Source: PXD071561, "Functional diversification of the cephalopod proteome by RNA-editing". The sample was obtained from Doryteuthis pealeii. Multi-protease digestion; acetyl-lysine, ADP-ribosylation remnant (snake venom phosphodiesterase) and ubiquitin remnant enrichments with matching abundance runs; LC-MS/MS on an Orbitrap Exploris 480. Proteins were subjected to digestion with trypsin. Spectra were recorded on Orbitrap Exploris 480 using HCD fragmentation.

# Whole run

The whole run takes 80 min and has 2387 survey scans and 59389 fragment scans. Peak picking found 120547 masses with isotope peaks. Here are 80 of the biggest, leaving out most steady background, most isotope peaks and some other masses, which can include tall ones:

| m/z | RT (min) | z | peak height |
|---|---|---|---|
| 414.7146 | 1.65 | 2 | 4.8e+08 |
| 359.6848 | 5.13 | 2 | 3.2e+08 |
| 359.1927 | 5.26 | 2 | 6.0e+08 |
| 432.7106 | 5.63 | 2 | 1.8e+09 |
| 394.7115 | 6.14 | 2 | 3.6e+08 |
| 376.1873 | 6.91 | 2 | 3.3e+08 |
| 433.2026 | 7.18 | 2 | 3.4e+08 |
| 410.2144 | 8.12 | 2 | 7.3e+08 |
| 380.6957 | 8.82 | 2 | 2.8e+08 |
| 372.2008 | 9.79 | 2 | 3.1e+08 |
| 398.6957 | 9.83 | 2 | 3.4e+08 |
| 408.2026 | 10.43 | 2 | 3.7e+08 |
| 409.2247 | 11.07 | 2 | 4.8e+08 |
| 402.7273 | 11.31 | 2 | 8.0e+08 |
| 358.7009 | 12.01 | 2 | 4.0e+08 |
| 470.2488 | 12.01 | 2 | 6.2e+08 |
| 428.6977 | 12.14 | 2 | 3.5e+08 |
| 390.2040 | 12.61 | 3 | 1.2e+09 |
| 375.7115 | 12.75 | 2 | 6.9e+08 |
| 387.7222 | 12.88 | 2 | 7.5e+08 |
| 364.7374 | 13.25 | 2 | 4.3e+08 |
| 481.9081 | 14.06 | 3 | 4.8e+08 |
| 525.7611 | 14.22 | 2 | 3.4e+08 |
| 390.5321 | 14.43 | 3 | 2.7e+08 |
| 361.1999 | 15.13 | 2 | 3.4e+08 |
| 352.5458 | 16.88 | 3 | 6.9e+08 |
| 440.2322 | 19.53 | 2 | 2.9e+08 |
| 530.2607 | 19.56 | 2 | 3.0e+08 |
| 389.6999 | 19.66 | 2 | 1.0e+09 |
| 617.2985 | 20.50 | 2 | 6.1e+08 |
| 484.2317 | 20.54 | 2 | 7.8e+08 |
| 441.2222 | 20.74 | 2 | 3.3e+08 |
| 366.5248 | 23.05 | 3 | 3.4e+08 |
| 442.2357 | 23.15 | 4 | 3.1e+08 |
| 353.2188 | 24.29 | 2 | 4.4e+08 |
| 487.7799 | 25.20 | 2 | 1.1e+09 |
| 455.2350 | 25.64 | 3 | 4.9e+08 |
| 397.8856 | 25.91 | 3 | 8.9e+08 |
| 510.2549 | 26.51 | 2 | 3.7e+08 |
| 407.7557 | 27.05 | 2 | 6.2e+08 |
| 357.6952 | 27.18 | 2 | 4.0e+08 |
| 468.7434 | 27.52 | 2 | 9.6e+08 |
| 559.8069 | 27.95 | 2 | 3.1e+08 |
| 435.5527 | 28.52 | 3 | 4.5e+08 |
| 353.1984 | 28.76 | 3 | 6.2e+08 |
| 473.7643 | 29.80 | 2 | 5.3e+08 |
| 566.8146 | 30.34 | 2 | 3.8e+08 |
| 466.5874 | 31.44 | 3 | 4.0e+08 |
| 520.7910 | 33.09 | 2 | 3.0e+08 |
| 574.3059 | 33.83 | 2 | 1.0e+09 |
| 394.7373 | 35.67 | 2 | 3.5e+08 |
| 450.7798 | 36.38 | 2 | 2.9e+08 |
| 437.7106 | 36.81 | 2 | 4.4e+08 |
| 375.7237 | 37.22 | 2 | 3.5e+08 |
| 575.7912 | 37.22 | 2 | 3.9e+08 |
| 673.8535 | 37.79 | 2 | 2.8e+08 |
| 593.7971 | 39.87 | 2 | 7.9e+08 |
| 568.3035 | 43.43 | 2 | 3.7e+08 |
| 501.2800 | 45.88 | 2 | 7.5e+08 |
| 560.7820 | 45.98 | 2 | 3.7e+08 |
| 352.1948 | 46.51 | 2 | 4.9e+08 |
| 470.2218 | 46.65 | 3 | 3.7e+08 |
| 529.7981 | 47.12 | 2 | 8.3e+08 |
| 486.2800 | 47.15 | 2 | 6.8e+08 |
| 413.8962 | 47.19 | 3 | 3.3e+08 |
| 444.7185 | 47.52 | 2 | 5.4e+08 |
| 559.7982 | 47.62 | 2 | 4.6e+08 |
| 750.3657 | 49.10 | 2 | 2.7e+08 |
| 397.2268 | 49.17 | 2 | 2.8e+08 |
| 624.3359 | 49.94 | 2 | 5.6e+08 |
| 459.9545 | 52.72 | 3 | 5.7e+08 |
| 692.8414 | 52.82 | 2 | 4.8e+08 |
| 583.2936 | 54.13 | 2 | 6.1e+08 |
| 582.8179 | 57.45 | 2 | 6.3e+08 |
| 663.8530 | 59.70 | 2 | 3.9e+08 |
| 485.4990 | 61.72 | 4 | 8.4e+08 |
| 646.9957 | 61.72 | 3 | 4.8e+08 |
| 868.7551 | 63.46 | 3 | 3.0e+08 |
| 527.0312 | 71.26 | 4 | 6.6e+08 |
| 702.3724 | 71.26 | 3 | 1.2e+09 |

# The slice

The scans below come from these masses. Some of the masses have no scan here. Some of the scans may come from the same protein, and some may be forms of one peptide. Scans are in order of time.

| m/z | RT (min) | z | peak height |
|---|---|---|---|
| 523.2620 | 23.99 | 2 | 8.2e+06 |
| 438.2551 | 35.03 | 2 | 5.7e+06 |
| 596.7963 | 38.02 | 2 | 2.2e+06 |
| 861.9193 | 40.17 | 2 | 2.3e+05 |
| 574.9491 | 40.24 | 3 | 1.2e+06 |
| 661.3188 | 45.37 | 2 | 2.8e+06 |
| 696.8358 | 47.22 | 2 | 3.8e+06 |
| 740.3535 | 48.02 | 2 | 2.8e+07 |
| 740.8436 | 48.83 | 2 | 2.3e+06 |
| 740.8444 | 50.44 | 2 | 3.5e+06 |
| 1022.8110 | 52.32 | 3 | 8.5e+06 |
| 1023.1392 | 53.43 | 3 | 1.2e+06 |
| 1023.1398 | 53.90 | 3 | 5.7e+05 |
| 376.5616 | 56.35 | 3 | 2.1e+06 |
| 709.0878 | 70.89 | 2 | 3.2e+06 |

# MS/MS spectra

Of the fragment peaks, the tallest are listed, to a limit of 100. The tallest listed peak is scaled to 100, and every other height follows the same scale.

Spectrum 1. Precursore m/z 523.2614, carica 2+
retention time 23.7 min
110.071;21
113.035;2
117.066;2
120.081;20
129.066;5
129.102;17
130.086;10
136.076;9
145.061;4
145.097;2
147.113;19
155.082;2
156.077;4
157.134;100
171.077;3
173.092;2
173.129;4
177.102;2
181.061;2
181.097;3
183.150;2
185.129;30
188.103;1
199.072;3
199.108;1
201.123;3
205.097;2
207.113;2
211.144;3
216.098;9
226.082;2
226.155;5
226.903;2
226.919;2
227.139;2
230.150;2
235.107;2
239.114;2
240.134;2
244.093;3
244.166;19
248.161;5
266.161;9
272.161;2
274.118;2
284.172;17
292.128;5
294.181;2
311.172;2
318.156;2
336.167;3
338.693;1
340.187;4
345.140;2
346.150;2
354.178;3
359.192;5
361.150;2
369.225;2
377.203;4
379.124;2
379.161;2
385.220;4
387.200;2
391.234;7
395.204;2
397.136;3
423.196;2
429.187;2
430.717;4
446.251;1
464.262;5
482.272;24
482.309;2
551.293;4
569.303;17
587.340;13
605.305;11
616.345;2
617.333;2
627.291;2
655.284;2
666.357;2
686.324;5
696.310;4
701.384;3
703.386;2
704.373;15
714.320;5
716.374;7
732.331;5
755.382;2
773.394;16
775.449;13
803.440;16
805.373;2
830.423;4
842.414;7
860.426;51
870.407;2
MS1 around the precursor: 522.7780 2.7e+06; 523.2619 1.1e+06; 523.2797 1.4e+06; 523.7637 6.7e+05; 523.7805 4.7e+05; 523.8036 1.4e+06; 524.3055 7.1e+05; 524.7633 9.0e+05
Candidate: TNENPLETK
Probability: 0.90
What each peak is:
  129.10 y1-H2O
  130.09 y1-NH3
  147.11 y1
  188.10 a2
  199.07 b2-NH3
  216.10 b2
  230.15 y2-H2O
  248.16 y2
  345.14 b3
  359.19 y3-H2O
  377.20 y3
  587.34 y5
  701.38 y6
  830.42 y7

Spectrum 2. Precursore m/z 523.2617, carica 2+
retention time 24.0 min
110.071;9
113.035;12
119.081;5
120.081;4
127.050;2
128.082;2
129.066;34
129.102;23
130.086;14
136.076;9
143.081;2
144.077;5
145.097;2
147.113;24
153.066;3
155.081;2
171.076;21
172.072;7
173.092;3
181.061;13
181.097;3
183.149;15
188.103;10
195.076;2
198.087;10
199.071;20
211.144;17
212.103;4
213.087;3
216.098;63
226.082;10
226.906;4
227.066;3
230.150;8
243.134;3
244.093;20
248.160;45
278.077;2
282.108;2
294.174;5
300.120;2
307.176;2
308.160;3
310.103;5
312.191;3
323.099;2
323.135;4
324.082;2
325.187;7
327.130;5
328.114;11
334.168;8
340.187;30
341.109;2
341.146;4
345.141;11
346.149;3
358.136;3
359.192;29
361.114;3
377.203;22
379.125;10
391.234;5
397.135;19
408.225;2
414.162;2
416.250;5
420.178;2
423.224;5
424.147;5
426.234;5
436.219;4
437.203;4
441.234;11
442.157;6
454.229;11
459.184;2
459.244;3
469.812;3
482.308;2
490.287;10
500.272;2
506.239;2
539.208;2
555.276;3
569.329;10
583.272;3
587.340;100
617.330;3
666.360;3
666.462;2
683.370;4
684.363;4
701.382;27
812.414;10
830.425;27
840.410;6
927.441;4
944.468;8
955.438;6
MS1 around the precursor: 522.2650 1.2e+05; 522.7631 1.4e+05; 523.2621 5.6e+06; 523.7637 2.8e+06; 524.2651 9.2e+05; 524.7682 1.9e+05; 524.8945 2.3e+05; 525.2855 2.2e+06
The same precursor as scan 1 and at about the same time. Shared peaks include that scan's b2, b3, y1, y2, y3, y5, y6 and y7.
Candidate: TNENPLETK
Probability: 0.99
What each peak is:
  129.10 y1-H2O
  130.09 y1-NH3
  147.11 y1
  183.15 PL-CO internal
  188.10 a2
  198.09 b2-H2O
  199.07 b2-NH3
  211.14 PL internal
  212.10 NP internal
  216.10 b2
  226.08 NE-H2O internal
  230.15 y2-H2O
  243.13 LE internal
  244.09 NE internal
  248.16 y2
  294.17 y5++
  323.14 ENP-H2O internal
  325.19 NPL internal
  327.13 b3-H2O
  328.11 b3-NH3
  340.19 PLE internal
  341.15 ENP internal
  345.14 b3
  358.14 NEN internal
  359.19 y3-H2O
  377.20 y3
  441.23 PLET internal
  442.16 b4-NH3
  454.23 ENPL internal
  459.18 b4
  490.29 y4
  539.21 b5-NH3
  569.33 y5-H2O
  587.34 y5
  683.37 y6-H2O
  684.36 y6-NH3
  701.38 y6
  812.41 y7-H2O
  830.43 y7
  927.44 y8-NH3
  944.47 y8

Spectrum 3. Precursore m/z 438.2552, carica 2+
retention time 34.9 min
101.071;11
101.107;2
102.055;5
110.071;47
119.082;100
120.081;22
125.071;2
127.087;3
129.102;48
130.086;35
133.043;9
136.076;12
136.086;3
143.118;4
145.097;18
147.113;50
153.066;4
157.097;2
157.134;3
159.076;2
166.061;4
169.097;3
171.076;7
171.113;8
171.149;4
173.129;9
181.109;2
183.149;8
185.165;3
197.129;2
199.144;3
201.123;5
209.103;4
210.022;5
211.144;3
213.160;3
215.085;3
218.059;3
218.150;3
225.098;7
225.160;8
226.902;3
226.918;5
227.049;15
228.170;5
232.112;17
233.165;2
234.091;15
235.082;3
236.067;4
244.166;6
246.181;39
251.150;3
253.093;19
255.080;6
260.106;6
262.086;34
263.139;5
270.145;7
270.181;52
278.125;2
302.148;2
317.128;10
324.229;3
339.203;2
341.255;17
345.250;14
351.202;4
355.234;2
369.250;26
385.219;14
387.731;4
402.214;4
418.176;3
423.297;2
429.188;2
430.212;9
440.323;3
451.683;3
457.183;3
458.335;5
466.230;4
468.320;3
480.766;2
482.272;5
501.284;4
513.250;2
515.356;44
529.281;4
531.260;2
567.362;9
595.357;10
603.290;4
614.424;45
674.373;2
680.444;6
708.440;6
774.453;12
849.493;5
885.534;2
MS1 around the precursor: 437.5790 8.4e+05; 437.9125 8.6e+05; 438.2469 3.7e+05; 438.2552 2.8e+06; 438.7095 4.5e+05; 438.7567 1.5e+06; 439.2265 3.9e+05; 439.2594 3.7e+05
Candidate: TC[Carbamidomethyl]VGLVVK
Probability: 0.99
What each peak is:
  101.11 imm. K
  129.10 y1-H2O
  130.09 y1-NH3
  133.04 imm. C(cam)
  147.11 y1
  228.17 y2-H2O
  234.09 a2
  246.18 y2
  262.09 b2
  270.18 VGL internal
  317.13 C[Carbamidomethyl]VG internal
  345.25 y3
  369.25 VGLV internal
  387.73 y7++
  418.18 b4
  430.21 C[Carbamidomethyl]VGL internal
  440.32 y4-H2O
  458.34 y4
  513.25 b5-H2O
  515.36 y5
  531.26 b5
  614.42 y6
  774.45 y7

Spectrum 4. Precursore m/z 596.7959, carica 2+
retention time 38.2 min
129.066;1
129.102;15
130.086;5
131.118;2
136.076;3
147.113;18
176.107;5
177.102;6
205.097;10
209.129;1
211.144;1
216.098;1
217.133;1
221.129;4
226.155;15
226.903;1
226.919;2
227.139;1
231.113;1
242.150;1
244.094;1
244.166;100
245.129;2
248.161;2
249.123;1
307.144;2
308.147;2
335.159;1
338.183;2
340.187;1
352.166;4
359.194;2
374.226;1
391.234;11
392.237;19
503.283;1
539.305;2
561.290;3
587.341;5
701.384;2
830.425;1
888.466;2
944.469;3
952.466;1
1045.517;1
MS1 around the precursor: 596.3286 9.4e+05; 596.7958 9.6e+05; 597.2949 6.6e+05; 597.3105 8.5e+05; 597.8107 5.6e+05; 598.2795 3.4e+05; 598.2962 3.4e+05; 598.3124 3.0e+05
Relative to scan 2, the neutral mass is about 147.07 Da heavier. The peaks in common include that scan's y1, y2, y5, y6, y7 and y8.
Candidate: FTNENPLETK
Probability: 0.99
What each peak is:
  129.10 y1-H2O
  130.09 y1-NH3
  147.11 y1
  221.13 a2
  231.11 b2-H2O
  248.16 y2
  249.12 b2
  359.19 y3-H2O
  587.34 y5
  701.38 y6
  830.43 y7
  944.47 y8
  1045.52 y9

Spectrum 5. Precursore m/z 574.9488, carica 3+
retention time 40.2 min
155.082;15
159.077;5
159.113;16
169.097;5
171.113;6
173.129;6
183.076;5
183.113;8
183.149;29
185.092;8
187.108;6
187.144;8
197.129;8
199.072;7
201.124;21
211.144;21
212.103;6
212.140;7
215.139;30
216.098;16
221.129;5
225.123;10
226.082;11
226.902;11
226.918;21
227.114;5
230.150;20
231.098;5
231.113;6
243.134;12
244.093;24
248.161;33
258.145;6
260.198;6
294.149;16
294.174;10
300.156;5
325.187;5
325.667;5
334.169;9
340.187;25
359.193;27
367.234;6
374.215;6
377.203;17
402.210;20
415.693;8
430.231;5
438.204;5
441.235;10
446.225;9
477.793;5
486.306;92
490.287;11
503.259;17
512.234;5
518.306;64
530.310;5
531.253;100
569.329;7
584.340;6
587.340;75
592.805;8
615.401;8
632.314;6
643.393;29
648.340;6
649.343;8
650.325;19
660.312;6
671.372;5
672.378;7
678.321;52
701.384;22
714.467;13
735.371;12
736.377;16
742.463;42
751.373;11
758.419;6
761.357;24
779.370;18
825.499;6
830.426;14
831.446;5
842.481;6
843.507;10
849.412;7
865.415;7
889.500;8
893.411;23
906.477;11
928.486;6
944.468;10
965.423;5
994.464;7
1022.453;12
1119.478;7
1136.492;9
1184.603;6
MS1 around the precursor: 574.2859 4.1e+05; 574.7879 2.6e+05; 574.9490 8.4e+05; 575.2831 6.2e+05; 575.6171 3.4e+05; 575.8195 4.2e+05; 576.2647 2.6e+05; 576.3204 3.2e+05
Compared with scan 4, this peptide measures about 530.25 Da heavier. Shared peaks include scan 4's y2, y5, y6, y7 and y8. Shifted by that mass: scan 4's b2 to 779.37 (b7 here).
Candidate: SRSAEFTNENPLETK
Probability: 0.99
What each peak is:
  227.11 b2-NH3
  230.15 y2-H2O
  248.16 y2
  294.17 y5++
  325.19 NPL internal
  340.19 PLE internal
  359.19 y3-H2O
  374.22 a4
  377.20 y3
  402.21 b4
  438.20 b8-H2O++
  441.24 PLET internal
  490.29 y4
  503.26 a5
  531.25 b5
  569.33 y5-H2O
  587.34 y5
  650.33 a6
  660.31 b6-H2O
  678.32 b6
  701.38 y6
  751.37 a7
  761.36 b7-H2O
  779.37 b7
  830.43 y7
  865.42 a8
  893.41 b8
  944.47 y8
  994.46 a9
  1022.45 b9
  1119.48 b10-NH3
  1136.49 b10

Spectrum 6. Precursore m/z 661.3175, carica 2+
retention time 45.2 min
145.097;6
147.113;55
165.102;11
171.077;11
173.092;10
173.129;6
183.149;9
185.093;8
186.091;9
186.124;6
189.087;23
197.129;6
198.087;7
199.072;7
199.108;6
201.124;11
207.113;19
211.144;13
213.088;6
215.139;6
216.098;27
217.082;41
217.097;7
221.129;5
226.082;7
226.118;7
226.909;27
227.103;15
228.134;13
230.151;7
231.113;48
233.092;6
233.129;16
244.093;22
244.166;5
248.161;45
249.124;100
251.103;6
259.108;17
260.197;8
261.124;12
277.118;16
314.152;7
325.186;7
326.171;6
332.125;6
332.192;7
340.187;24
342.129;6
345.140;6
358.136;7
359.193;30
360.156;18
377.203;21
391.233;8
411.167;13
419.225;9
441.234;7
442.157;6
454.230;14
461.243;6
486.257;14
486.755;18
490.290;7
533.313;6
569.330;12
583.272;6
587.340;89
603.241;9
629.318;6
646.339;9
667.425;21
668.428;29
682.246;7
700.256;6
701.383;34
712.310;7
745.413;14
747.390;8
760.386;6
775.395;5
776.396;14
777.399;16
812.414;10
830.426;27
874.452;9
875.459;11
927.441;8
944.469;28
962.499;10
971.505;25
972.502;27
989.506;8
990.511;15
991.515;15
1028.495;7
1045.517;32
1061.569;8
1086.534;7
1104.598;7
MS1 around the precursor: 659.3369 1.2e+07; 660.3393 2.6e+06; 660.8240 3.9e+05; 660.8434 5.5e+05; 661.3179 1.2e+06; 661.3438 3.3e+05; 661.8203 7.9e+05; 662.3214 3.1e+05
Relative to scan 4, the neutral mass is about 129.04 Da heavier. Recurring here: that scan's y1, y2, y5, y6, y7, y8 and y9.
Candidate: EFTNENPLETK
Probability: 0.99
What each peak is:
  147.11 y1
  230.15 y2-H2O
  248.16 y2
  249.12 a2
  259.11 b2-H2O
  277.12 b2
  325.19 NPL internal
  340.19 PLE internal
  345.14 TNE internal
  358.14 NEN internal
  359.19 y3-H2O
  360.16 b3-H2O
  377.20 y3
  441.23 PLET internal
  454.23 ENPL internal
  490.29 y4
  569.33 y5-H2O
  587.34 y5
  603.24 b5-H2O
  701.38 y6
  812.41 y7-H2O
  830.43 y7
  927.44 y8-NH3
  944.47 y8
  1028.50 y9-NH3
  1045.52 y9

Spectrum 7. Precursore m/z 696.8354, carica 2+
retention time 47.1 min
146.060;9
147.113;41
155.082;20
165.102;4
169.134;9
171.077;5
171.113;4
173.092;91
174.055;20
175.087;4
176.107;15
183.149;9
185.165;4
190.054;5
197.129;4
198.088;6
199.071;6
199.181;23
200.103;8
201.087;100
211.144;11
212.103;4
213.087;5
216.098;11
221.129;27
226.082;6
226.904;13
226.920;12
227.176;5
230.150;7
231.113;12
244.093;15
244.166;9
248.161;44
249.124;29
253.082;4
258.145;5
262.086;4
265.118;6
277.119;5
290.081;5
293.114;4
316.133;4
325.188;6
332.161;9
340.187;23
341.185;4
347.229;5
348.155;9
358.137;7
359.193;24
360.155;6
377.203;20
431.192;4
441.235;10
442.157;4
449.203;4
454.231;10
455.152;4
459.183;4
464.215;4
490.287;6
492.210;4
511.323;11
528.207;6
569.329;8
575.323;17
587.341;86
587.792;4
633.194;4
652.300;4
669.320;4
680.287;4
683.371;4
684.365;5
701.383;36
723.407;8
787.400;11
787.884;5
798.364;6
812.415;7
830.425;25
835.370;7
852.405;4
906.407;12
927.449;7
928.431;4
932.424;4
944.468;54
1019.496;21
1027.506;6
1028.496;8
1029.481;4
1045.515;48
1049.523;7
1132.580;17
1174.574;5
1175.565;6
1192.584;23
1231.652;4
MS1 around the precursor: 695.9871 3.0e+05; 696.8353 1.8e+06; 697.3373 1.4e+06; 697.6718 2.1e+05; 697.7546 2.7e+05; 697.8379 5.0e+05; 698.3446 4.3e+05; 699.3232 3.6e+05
Relative to scan 6, the neutral mass is about 71.04 Da heavier. The peaks in common include scan 6's y2, y3, y4, y5, y6, y7, y8 and y9. Moved by the same mass: that scan's b2 to 348.16 (b3 here).
Candidate: AEFTNENPLETK
Probability: 0.99
What each peak is:
  147.11 y1
  173.09 a2
  183.15 PL-CO internal
  198.09 TN-H2O internal
  201.09 b2
  211.14 PL internal
  212.10 NP internal
  216.10 TN internal
  221.13 FT-CO internal
  226.08 NE-H2O internal
  230.15 y2-H2O
  231.11 FT-H2O internal
  244.09 NE internal
  248.16 y2
  249.12 FT internal
  277.12 EF internal
  325.19 NPL internal
  340.19 PLE internal
  348.16 b3
  358.14 NEN internal
  359.19 y3-H2O
  377.20 y3
  431.19 b4-H2O
  441.24 PLET internal
  449.20 b4
  454.23 ENPL internal
  459.18 TNEN internal
  490.29 y4
  492.21 EFTN internal
  569.33 y5-H2O
  587.34 y5
  587.79 y10-H2O++
  683.37 y6-H2O
  701.38 y6
  812.42 y7-H2O
  830.43 y7
  927.45 y8-NH3
  944.47 y8
  1027.51 y9-H2O
  1028.50 y9-NH3
  1045.52 y9
  1174.57 y10-H2O
  1175.57 y10-NH3
  1192.58 y10

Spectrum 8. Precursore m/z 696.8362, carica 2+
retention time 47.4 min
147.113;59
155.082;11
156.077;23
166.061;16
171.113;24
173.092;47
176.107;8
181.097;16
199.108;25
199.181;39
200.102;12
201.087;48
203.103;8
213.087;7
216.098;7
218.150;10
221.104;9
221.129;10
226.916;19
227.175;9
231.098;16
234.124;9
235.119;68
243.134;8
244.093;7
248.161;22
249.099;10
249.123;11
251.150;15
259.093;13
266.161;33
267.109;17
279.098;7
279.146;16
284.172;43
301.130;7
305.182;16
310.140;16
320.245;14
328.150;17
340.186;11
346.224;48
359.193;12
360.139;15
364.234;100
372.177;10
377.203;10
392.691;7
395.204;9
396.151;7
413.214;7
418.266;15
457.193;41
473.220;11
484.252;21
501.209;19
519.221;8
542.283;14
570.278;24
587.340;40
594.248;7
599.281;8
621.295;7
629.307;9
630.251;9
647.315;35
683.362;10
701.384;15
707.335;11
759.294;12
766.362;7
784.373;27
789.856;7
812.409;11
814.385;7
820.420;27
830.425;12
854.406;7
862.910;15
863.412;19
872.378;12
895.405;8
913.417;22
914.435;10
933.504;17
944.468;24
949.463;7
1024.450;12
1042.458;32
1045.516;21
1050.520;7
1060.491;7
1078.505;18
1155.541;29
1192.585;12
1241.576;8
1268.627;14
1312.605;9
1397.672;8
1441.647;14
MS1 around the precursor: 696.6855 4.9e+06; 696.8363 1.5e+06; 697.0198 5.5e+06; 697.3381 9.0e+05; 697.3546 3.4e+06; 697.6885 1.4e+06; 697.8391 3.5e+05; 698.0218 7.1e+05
The same precursor as scan 7 and at about the same time. The peaks in common include that scan's y2, y3, y5, y6, y7, y8, y9 and y10.
Candidate: AEFTNENPLETK
Probability: 0.99
What each peak is:
  147.11 y1
  173.09 a2
  201.09 b2
  248.16 y2
  359.19 y3-H2O
  377.20 y3
  587.34 y5
  701.38 y6
  812.41 y7-H2O
  830.43 y7
  944.47 y8
  1045.52 y9
  1192.59 y10

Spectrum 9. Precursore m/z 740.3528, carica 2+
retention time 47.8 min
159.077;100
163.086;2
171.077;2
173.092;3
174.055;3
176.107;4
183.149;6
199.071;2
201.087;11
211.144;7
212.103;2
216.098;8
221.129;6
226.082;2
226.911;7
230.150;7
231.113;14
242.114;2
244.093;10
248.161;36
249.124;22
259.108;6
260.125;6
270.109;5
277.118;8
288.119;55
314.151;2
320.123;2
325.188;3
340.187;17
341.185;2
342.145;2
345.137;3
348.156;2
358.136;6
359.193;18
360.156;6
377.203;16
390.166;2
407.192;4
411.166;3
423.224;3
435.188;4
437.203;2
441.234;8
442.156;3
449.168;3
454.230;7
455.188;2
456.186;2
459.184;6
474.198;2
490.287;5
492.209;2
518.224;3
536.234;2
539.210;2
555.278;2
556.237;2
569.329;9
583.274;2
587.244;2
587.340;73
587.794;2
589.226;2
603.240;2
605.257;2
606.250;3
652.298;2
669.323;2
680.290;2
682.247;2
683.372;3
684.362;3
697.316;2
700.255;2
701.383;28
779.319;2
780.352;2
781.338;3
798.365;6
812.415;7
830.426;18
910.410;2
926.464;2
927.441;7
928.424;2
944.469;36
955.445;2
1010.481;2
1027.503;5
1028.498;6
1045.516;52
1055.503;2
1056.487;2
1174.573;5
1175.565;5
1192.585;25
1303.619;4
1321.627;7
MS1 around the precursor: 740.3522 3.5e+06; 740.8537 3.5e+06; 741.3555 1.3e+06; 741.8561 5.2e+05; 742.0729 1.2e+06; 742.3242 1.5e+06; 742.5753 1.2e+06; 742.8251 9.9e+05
Compared with scan 8, this peptide measures about 87.03 Da heavier. The peaks in common include scan 8's y2, y3, y5, y6, y7, y8, y9 and y10. Shifted by that mass: scan 8's b2 to 288.12 (b3 here).
Candidate: SAEFTNENPLETK
Probability: 0.99
What each peak is:
  159.08 b2
  173.09 AE-CO internal
  183.15 PL-CO internal
  201.09 AE internal
  211.14 PL internal
  212.10 NP internal
  216.10 TN internal
  221.13 FT-CO internal
  226.08 NE-H2O internal
  230.15 y2-H2O
  231.11 FT-H2O internal
  244.09 NE internal
  248.16 y2
  249.12 FT internal
  259.11 EF-H2O internal
  260.13 a3
  270.11 b3-H2O
  277.12 EF internal
  288.12 b3
  325.19 NPL internal
  340.19 PLE internal
  348.16 AEF internal
  358.14 NEN internal
  359.19 y3-H2O
  377.20 y3
  407.19 a4
  435.19 b4
  441.23 PLET internal
  454.23 ENPL internal
  455.19 NENP internal
  459.18 TNEN internal
  490.29 y4
  492.21 EFTN internal
  518.22 b5-H2O
  536.23 b5
  569.33 y5-H2O
  587.34 y5
  587.79 y10-H2O++
  683.37 y6-H2O
  684.36 y6-NH3
  701.38 y6
  779.32 b7
  812.42 y7-H2O
  830.43 y7
  926.46 y8-H2O
  927.44 y8-NH3
  944.47 y8
  1027.50 y9-H2O
  1028.50 y9-NH3
  1045.52 y9
  1174.57 y10-H2O
  1175.57 y10-NH3
  1192.59 y10
  1303.62 y11-H2O
  1321.63 y11

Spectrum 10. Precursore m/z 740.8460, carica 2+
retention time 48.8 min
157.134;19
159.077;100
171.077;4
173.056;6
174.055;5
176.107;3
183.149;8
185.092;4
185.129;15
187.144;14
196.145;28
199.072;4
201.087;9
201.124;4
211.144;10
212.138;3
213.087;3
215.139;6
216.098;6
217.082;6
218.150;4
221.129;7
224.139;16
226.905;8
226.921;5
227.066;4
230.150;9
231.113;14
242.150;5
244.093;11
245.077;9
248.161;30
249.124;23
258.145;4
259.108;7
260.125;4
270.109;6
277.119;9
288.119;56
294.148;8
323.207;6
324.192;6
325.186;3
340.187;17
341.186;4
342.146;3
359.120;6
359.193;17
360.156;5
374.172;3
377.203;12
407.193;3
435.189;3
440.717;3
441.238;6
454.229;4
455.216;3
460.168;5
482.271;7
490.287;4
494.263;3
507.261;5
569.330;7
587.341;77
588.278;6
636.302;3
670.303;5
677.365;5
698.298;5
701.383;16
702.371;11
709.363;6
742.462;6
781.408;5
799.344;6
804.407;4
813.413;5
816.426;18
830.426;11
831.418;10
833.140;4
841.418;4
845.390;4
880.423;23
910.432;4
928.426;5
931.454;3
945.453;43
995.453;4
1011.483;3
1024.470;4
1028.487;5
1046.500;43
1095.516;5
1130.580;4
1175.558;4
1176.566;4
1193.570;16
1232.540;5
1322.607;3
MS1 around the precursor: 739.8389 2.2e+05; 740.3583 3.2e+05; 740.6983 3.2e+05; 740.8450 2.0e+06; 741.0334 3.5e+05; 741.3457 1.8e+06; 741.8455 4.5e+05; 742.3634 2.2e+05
Against scan 9, the neutral mass is about 0.99 Da heavier. Recurring here: that scan's b3, b4, y2, y3, y4, y5, y6 and y7. Moved by the same mass: scan 9's y8 to 945.45, y9 to 1046.50, y10 to 1193.57, y11 to 1322.61.
Candidate: SAEFTN[Deamidated]ENPLETK
Probability: 0.70
Alternative assignments: SAEFTNEN[Deamidated]PLETK [0.25]
What each peak is, taking the likeliest candidate:
  159.08 b2
  183.15 PL-CO internal
  199.07 TN[Deamidated]-H2O internal
  201.09 AE internal
  211.14 PL internal
  216.10 EN-CO internal
  217.08 TN[Deamidated] internal
  221.13 FT-CO internal
  227.07 N[Deamidated]E-H2O internal
  230.15 y2-H2O
  231.11 FT-H2O internal
  244.09 EN internal
  245.08 N[Deamidated]E internal
  248.16 y2
  249.12 FT internal
  259.11 EF-H2O internal
  260.13 a3
  270.11 b3-H2O
  277.12 EF internal
  288.12 b3
  325.19 NPL internal
  340.19 PLE internal
  359.12 N[Deamidated]EN internal
  359.19 y3-H2O
  377.20 y3
  407.19 a4
  435.19 b4
  441.24 PLET internal
  454.23 ENPL internal
  460.17 TN[Deamidated]EN internal
  490.29 y4
  569.33 y5-H2O
  587.34 y5
  588.28 y10-H2O++
  701.38 y6
  830.43 y7
  928.43 y8-NH3
  945.45 y8
  1028.49 y9-H2O
  1046.50 y9
  1175.56 y10-H2O
  1176.57 y10-H2O M+1
  1193.57 y10
  1322.61 y11

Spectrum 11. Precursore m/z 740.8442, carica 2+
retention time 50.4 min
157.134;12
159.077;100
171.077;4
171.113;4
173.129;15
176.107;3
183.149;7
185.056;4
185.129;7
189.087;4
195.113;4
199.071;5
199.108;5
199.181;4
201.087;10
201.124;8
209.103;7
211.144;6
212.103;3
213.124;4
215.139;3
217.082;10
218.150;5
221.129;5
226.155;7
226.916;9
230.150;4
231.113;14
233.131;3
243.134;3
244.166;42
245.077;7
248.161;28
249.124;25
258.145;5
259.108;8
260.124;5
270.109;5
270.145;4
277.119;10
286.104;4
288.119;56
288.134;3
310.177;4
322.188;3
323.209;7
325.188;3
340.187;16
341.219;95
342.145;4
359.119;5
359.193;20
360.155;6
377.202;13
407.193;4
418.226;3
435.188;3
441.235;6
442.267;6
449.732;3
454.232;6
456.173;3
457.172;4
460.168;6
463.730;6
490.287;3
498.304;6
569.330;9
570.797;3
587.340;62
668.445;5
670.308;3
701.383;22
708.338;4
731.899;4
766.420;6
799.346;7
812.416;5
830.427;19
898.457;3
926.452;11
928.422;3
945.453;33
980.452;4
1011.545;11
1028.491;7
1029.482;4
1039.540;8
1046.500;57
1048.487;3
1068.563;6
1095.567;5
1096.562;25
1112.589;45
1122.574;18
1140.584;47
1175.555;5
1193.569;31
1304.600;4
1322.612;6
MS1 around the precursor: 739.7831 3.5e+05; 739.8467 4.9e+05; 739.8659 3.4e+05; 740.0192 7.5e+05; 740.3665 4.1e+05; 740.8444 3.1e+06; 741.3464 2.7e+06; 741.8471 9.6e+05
Relative to scan 9, this peptide measures about 0.98 Da heavier. The peaks in common include that scan's b3, b4, y2, y3, y4, y5, y6 and y7. Shifted by that mass: scan 9's y8 to 945.45, y9 to 1046.50, y10 to 1193.57, y11 to 1322.61.
Candidate: SAEFTN[Deamidated]ENPLETK
Probability: 0.99
What each peak is:
  159.08 b2
  183.15 PL-CO internal
  189.09 TN[Deamidated]-CO internal
  199.07 TN[Deamidated]-H2O internal
  201.09 AE internal
  211.14 PL internal
  212.10 NP internal
  215.14 LE-CO internal
  217.08 TN[Deamidated] internal
  221.13 FT-CO internal
  230.15 y2-H2O
  231.11 FT-H2O internal
  243.13 LE internal
  245.08 N[Deamidated]E internal
  248.16 y2
  249.12 FT internal
  259.11 EF-H2O internal
  260.12 a3
  270.11 b3-H2O
  277.12 EF internal
  288.12 b3
  325.19 NPL internal
  340.19 PLE internal
  359.12 N[Deamidated]EN internal
  359.19 y3-H2O
  377.20 y3
  407.19 a4
  435.19 b4
  441.24 PLET internal
  454.23 ENPL internal
  456.17 N[Deamidated]ENP internal
  460.17 TN[Deamidated]EN internal
  490.29 y4
  569.33 y5-H2O
  587.34 y5
  701.38 y6
  812.42 y7-H2O
  830.43 y7
  928.42 y8-NH3
  945.45 y8
  1028.49 y9-H2O
  1029.48 y9-NH3
  1046.50 y9
  1175.56 y10-H2O
  1193.57 y10
  1304.60 y11-H2O
  1322.61 y11

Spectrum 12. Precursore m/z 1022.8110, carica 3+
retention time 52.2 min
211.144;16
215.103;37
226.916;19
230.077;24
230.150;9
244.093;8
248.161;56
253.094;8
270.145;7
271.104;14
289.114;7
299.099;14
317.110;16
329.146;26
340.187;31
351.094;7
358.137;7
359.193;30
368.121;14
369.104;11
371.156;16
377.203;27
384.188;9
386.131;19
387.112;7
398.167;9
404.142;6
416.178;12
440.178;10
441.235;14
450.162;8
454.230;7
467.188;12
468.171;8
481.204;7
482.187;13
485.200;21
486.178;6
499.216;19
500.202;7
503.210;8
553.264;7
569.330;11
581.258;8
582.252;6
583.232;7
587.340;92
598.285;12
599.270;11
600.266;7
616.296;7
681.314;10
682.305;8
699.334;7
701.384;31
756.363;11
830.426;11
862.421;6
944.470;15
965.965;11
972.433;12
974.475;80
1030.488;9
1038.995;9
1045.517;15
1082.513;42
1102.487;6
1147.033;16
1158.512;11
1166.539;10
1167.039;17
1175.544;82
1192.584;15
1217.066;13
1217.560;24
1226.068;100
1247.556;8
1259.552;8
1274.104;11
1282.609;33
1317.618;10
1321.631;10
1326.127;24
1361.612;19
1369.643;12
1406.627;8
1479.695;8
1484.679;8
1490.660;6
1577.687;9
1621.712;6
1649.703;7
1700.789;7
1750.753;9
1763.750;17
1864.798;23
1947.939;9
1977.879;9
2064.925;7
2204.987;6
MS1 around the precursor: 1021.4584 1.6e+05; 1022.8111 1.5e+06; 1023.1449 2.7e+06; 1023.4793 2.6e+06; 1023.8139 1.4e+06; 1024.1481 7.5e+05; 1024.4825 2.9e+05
Relative to scan 5, the neutral mass is about 1343.59 Da heavier. Recurring here: that scan's y2, y3, y5, y6, y7 and y8.
Candidate: VDNSSLTGESEPQSRSAEFTNENPLETK
Probability: 0.99
What each peak is:
  211.14 PL internal
  215.10 b2
  230.08 DN internal
  230.15 y2-H2O
  244.09 NE internal
  248.16 y2
  271.10 NSS-H2O internal
  289.11 NSS internal
  299.10 DNS-H2O internal
  317.11 DNS internal
  329.15 b3
  340.19 PLE internal
  358.14 NEN internal
  359.19 y3-H2O
  377.20 y3
  398.17 b4-H2O
  404.14 DNSS internal
  416.18 b4
  441.24 PLET internal
  454.23 ENPL internal
  485.20 b5-H2O
  486.18 b5-NH3
  503.21 b5
  569.33 y5-H2O
  587.34 y5
  598.29 b6-H2O
  599.27 b6-NH3
  616.30 b6
  699.33 b7-H2O
  701.38 y6
  830.43 y7
  944.47 y8
  965.97 y17-NH3++
  972.43 b10-H2O
  974.48 y17++
  1030.49 y18-NH3++
  1039.00 y18++
  1045.52 y9
  1082.51 y19++
  1147.03 y20++
  1166.54 y21-H2O++
  1167.04 y21-NH3++
  1175.54 y21++
  1192.58 y10
  1217.07 y22-H2O++
  1217.56 y22-NH3++
  1226.07 y22++
  1274.10 y23-NH3++
  1282.61 y23++
  1317.62 y24-NH3++
  1321.63 y11
  1326.13 y24++
  1369.64 y25++
  1479.70 y13
  1947.94 y17

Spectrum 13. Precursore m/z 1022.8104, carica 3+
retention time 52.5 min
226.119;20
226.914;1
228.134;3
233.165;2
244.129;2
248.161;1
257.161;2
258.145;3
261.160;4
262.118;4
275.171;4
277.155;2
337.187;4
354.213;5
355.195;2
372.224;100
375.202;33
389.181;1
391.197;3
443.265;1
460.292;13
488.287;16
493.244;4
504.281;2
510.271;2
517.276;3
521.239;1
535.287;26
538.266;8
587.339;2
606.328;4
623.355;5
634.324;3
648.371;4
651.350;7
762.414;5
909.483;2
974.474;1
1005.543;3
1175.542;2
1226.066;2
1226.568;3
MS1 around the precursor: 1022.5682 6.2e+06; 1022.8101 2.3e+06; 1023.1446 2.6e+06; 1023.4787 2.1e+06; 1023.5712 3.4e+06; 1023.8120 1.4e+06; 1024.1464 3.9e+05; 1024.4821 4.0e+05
The same precursor as scan 12 and at about the same time. Shared peaks include that scan's y2, y5, y17++, y21++ and y22++.
Candidate: VDNSSLTGESEPQSRSAEFTNENPLETK
Probability: 0.60
Alternative assignments: none of these [0.40]
What each peak is:
  248.16 y2
  587.34 y5
  974.47 y17++
  1175.54 y21++
  1226.07 y22++
  1226.57 y22++ M+1

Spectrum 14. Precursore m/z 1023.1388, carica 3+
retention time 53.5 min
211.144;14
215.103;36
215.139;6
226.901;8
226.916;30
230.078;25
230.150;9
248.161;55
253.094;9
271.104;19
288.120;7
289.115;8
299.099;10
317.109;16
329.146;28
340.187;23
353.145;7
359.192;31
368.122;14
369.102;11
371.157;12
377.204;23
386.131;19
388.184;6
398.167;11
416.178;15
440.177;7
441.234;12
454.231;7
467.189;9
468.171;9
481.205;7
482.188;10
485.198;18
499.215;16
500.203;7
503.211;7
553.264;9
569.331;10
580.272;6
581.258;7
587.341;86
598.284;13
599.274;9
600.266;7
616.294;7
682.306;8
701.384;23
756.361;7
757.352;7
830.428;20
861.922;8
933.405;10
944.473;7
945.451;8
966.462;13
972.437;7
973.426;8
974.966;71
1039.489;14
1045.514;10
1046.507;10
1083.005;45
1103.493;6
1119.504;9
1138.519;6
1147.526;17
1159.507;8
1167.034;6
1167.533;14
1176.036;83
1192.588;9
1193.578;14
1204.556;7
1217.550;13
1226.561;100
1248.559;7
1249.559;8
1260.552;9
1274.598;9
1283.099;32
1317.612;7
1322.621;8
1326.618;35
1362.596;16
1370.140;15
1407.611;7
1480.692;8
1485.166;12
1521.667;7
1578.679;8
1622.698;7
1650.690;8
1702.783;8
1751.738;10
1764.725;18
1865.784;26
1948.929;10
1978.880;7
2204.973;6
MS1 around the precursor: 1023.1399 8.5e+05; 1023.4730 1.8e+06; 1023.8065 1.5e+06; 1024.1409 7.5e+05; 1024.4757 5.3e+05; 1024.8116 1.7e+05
Against scan 12, the neutral mass is about 0.98 Da heavier. The peaks in common include that scan's b4, b5, b6, y2, y3, y5, y6 and y7. Moved by the same mass: that scan's y8 to 945.45, y9 to 1046.51, y10 to 1193.58, y11 to 1322.62, y13 to 1480.69.
Candidate: VDNSSLTGESEPQSRSAEFTN[Deamidated]ENPLETK
Probability: 0.80
Alternative assignments: VDNSSLTGESEPQ[Deamidated]SRSAEFTNENPLETK [0.10]
What each peak is, taking the likeliest candidate:
  211.14 PL internal
  215.10 b2
  215.14 LT internal
  230.08 DN internal
  230.15 y2-H2O
  248.16 y2
  271.10 NSS-H2O internal
  288.12 TGE internal
  289.12 NSS internal
  299.10 DNS-H2O internal
  317.11 DNS internal
  329.15 b3
  340.19 PLE internal
  359.19 y3-H2O
  377.20 y3
  388.18 a4
  398.17 b4-H2O
  416.18 b4
  441.23 PLET internal
  454.23 ENPL internal
  485.20 b5-H2O
  503.21 b5
  569.33 y5-H2O
  587.34 y5
  598.28 b6-H2O
  599.27 b6-NH3
  616.29 b6
  701.38 y6
  830.43 y7
  945.45 y8
  966.46 y17-NH3++
  972.44 b10-H2O
  974.97 y17++
  1039.49 y18++
  1046.51 y9
  1083.01 y19++
  1119.50 b21++
  1138.52 y20-H2O++
  1147.53 y20++
  1167.03 y21-H2O++
  1167.53 y21-NH3++
  1176.04 y21++
  1193.58 y10
  1217.55 y22-H2O++
  1226.56 y22++
  1274.60 y23-NH3++
  1283.10 y23++
  1317.61 y24-H2O++
  1322.62 y11
  1326.62 y24++
  1370.14 y25++
  1480.69 y13
  1948.93 y17

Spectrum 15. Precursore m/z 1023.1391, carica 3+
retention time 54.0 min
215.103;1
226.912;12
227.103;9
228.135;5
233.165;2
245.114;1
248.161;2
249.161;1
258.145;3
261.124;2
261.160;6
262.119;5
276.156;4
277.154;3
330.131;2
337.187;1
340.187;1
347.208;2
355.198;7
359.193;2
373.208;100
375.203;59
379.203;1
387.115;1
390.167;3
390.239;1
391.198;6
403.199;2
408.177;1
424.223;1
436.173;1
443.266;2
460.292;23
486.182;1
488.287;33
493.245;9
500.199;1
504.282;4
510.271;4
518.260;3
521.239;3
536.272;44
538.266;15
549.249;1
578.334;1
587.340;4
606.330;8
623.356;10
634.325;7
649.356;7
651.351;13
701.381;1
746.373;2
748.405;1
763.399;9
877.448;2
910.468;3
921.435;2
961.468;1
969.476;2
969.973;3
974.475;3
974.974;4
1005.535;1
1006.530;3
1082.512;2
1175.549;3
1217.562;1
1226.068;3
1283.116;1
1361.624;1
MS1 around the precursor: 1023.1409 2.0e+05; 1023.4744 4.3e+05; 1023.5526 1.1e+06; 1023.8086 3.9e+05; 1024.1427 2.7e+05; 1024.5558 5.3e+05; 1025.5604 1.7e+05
Compared with scan 12, the neutral mass is about 0.98 Da heavier. The peaks in common include scan 12's b2, y2, y5, y6, y17++, y19++, y21++ and y22++. Moved by the same mass: scan 12's b3 to 330.13.
Candidate: VDN[Deamidated]SSLTGESEPQSRSAEFTNENPLETK
Probability: 0.90
What each peak is:
  215.10 b2
  248.16 y2
  330.13 b3
  359.19 y3-H2O
  486.18 b5-H2O
  587.34 y5
  701.38 y6
  974.48 y17++
  974.97 y17++ M+1
  1082.51 y19++
  1175.55 y21++
  1217.56 y22-NH3++
  1226.07 y22++

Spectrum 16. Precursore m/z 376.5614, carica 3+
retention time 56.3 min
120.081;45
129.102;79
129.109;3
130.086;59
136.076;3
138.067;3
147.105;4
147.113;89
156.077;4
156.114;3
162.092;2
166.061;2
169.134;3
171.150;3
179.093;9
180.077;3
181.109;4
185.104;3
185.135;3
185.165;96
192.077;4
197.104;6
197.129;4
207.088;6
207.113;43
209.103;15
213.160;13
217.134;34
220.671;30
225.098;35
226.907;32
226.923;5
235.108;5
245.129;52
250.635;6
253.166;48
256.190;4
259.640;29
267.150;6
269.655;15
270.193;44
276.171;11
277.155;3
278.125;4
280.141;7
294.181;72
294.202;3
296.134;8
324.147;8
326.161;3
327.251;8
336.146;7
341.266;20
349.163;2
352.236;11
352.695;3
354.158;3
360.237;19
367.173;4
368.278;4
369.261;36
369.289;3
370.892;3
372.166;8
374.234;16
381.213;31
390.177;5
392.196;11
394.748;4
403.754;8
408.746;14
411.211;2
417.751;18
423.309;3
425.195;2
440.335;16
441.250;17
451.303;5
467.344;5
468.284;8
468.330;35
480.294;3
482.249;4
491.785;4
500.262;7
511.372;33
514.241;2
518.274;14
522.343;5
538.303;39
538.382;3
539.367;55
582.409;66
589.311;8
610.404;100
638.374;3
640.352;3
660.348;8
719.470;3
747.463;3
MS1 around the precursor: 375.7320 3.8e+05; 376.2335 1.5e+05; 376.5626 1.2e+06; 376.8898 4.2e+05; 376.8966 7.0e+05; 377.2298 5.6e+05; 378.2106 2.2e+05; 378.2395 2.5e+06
Candidate: IRVVAAHSFK
Probability: 0.99
What each peak is:
  120.08 imm. F
  129.10 y1-H2O
  130.09 y1-NH3
  147.11 y1
  181.11 AH-CO internal
  185.14 b3++
  197.10 HS-CO internal
  207.09 HS-H2O internal
  207.11 SF-CO internal
  209.10 AH internal
  225.10 HS internal
  235.11 SF internal
  250.64 y4-H2O++
  253.17 b2-NH3
  259.64 y4++
  270.19 b2
  276.17 y2-H2O
  277.16 y2-NH3
  278.13 AHS-H2O internal
  280.14 AAH internal
  294.18 y2
  296.13 AHS internal
  341.27 a3
  352.24 b3-NH3
  354.16 HSF-H2O internal
  367.17 AAHS internal
  369.26 b3
  372.17 HSF internal
  374.23 b7++
  381.21 y3
  408.75 b8-H2O++
  417.75 b8++
  440.34 a4
  451.30 b4-NH3
  468.33 b4
  500.26 y4-H2O
  511.37 a5
  518.27 y4
  522.34 b5-NH3
  539.37 b5
  582.41 a6
  589.31 y5
  610.40 b6
  660.35 y6
  719.47 a7
  747.46 b7

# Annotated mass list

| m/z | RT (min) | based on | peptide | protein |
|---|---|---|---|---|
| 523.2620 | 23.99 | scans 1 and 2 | TNENPLETK | Sodium/potassium-transporting ATPase subunit alpha (A4LAB2) |
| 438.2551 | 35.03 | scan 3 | TC[Carbamidomethyl]VGLVVK | Sodium/potassium-transporting ATPase subunit alpha (A4LAB2) |
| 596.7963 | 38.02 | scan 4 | FTNENPLETK | Sodium/potassium-transporting ATPase subunit alpha (A4LAB2) |
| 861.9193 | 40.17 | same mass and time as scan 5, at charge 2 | SRSAEFTNENPLETK | Sodium/potassium-transporting ATPase subunit alpha (A4LAB2) |
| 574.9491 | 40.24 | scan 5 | SRSAEFTNENPLETK | Sodium/potassium-transporting ATPase subunit alpha (A4LAB2) |
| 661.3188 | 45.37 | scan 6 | EFTNENPLETK | Sodium/potassium-transporting ATPase subunit alpha (A4LAB2) |
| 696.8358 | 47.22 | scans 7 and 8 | AEFTNENPLETK | Sodium/potassium-transporting ATPase subunit alpha (A4LAB2) |
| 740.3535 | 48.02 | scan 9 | SAEFTNENPLETK | Sodium/potassium-transporting ATPase subunit alpha (A4LAB2) |
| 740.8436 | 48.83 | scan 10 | SAEFTN[Deamidated]ENPLETK (site uncertain) | Sodium/potassium-transporting ATPase subunit alpha (A4LAB2) |
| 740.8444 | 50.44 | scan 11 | SAEFTN[Deamidated]ENPLETK | Sodium/potassium-transporting ATPase subunit alpha (A4LAB2) |
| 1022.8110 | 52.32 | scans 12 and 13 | VDNSSLTGESEPQSRSAEFTNENPLETK | Sodium/potassium-transporting ATPase subunit alpha (A4LAB2) |
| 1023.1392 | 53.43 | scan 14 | VDNSSLTGESEPQSRSAEFTN[Deamidated]ENPLETK (site uncertain) | Sodium/potassium-transporting ATPase subunit alpha (A4LAB2) |
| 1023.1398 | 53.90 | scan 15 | VDN[Deamidated]SSLTGESEPQSRSAEFTNENPLETK | Sodium/potassium-transporting ATPase subunit alpha (A4LAB2) |
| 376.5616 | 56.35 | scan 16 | IRVVAAHSFK | Sodium/potassium-transporting ATPase subunit alpha (A4LAB2) |
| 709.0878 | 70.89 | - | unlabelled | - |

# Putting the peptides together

- Scans 1, 2, 3, 4, 5, 6, 7, 8, 9, 10, 11, 12, 14, 15 and 16: 9 peptides of Sodium/potassium-transporting ATPase subunit alpha (A4LAB2, Doryteuthis pealeii). These scans cover residues 208-245 and 258-265 of its 1028 residues. Scan 13 may belong here too.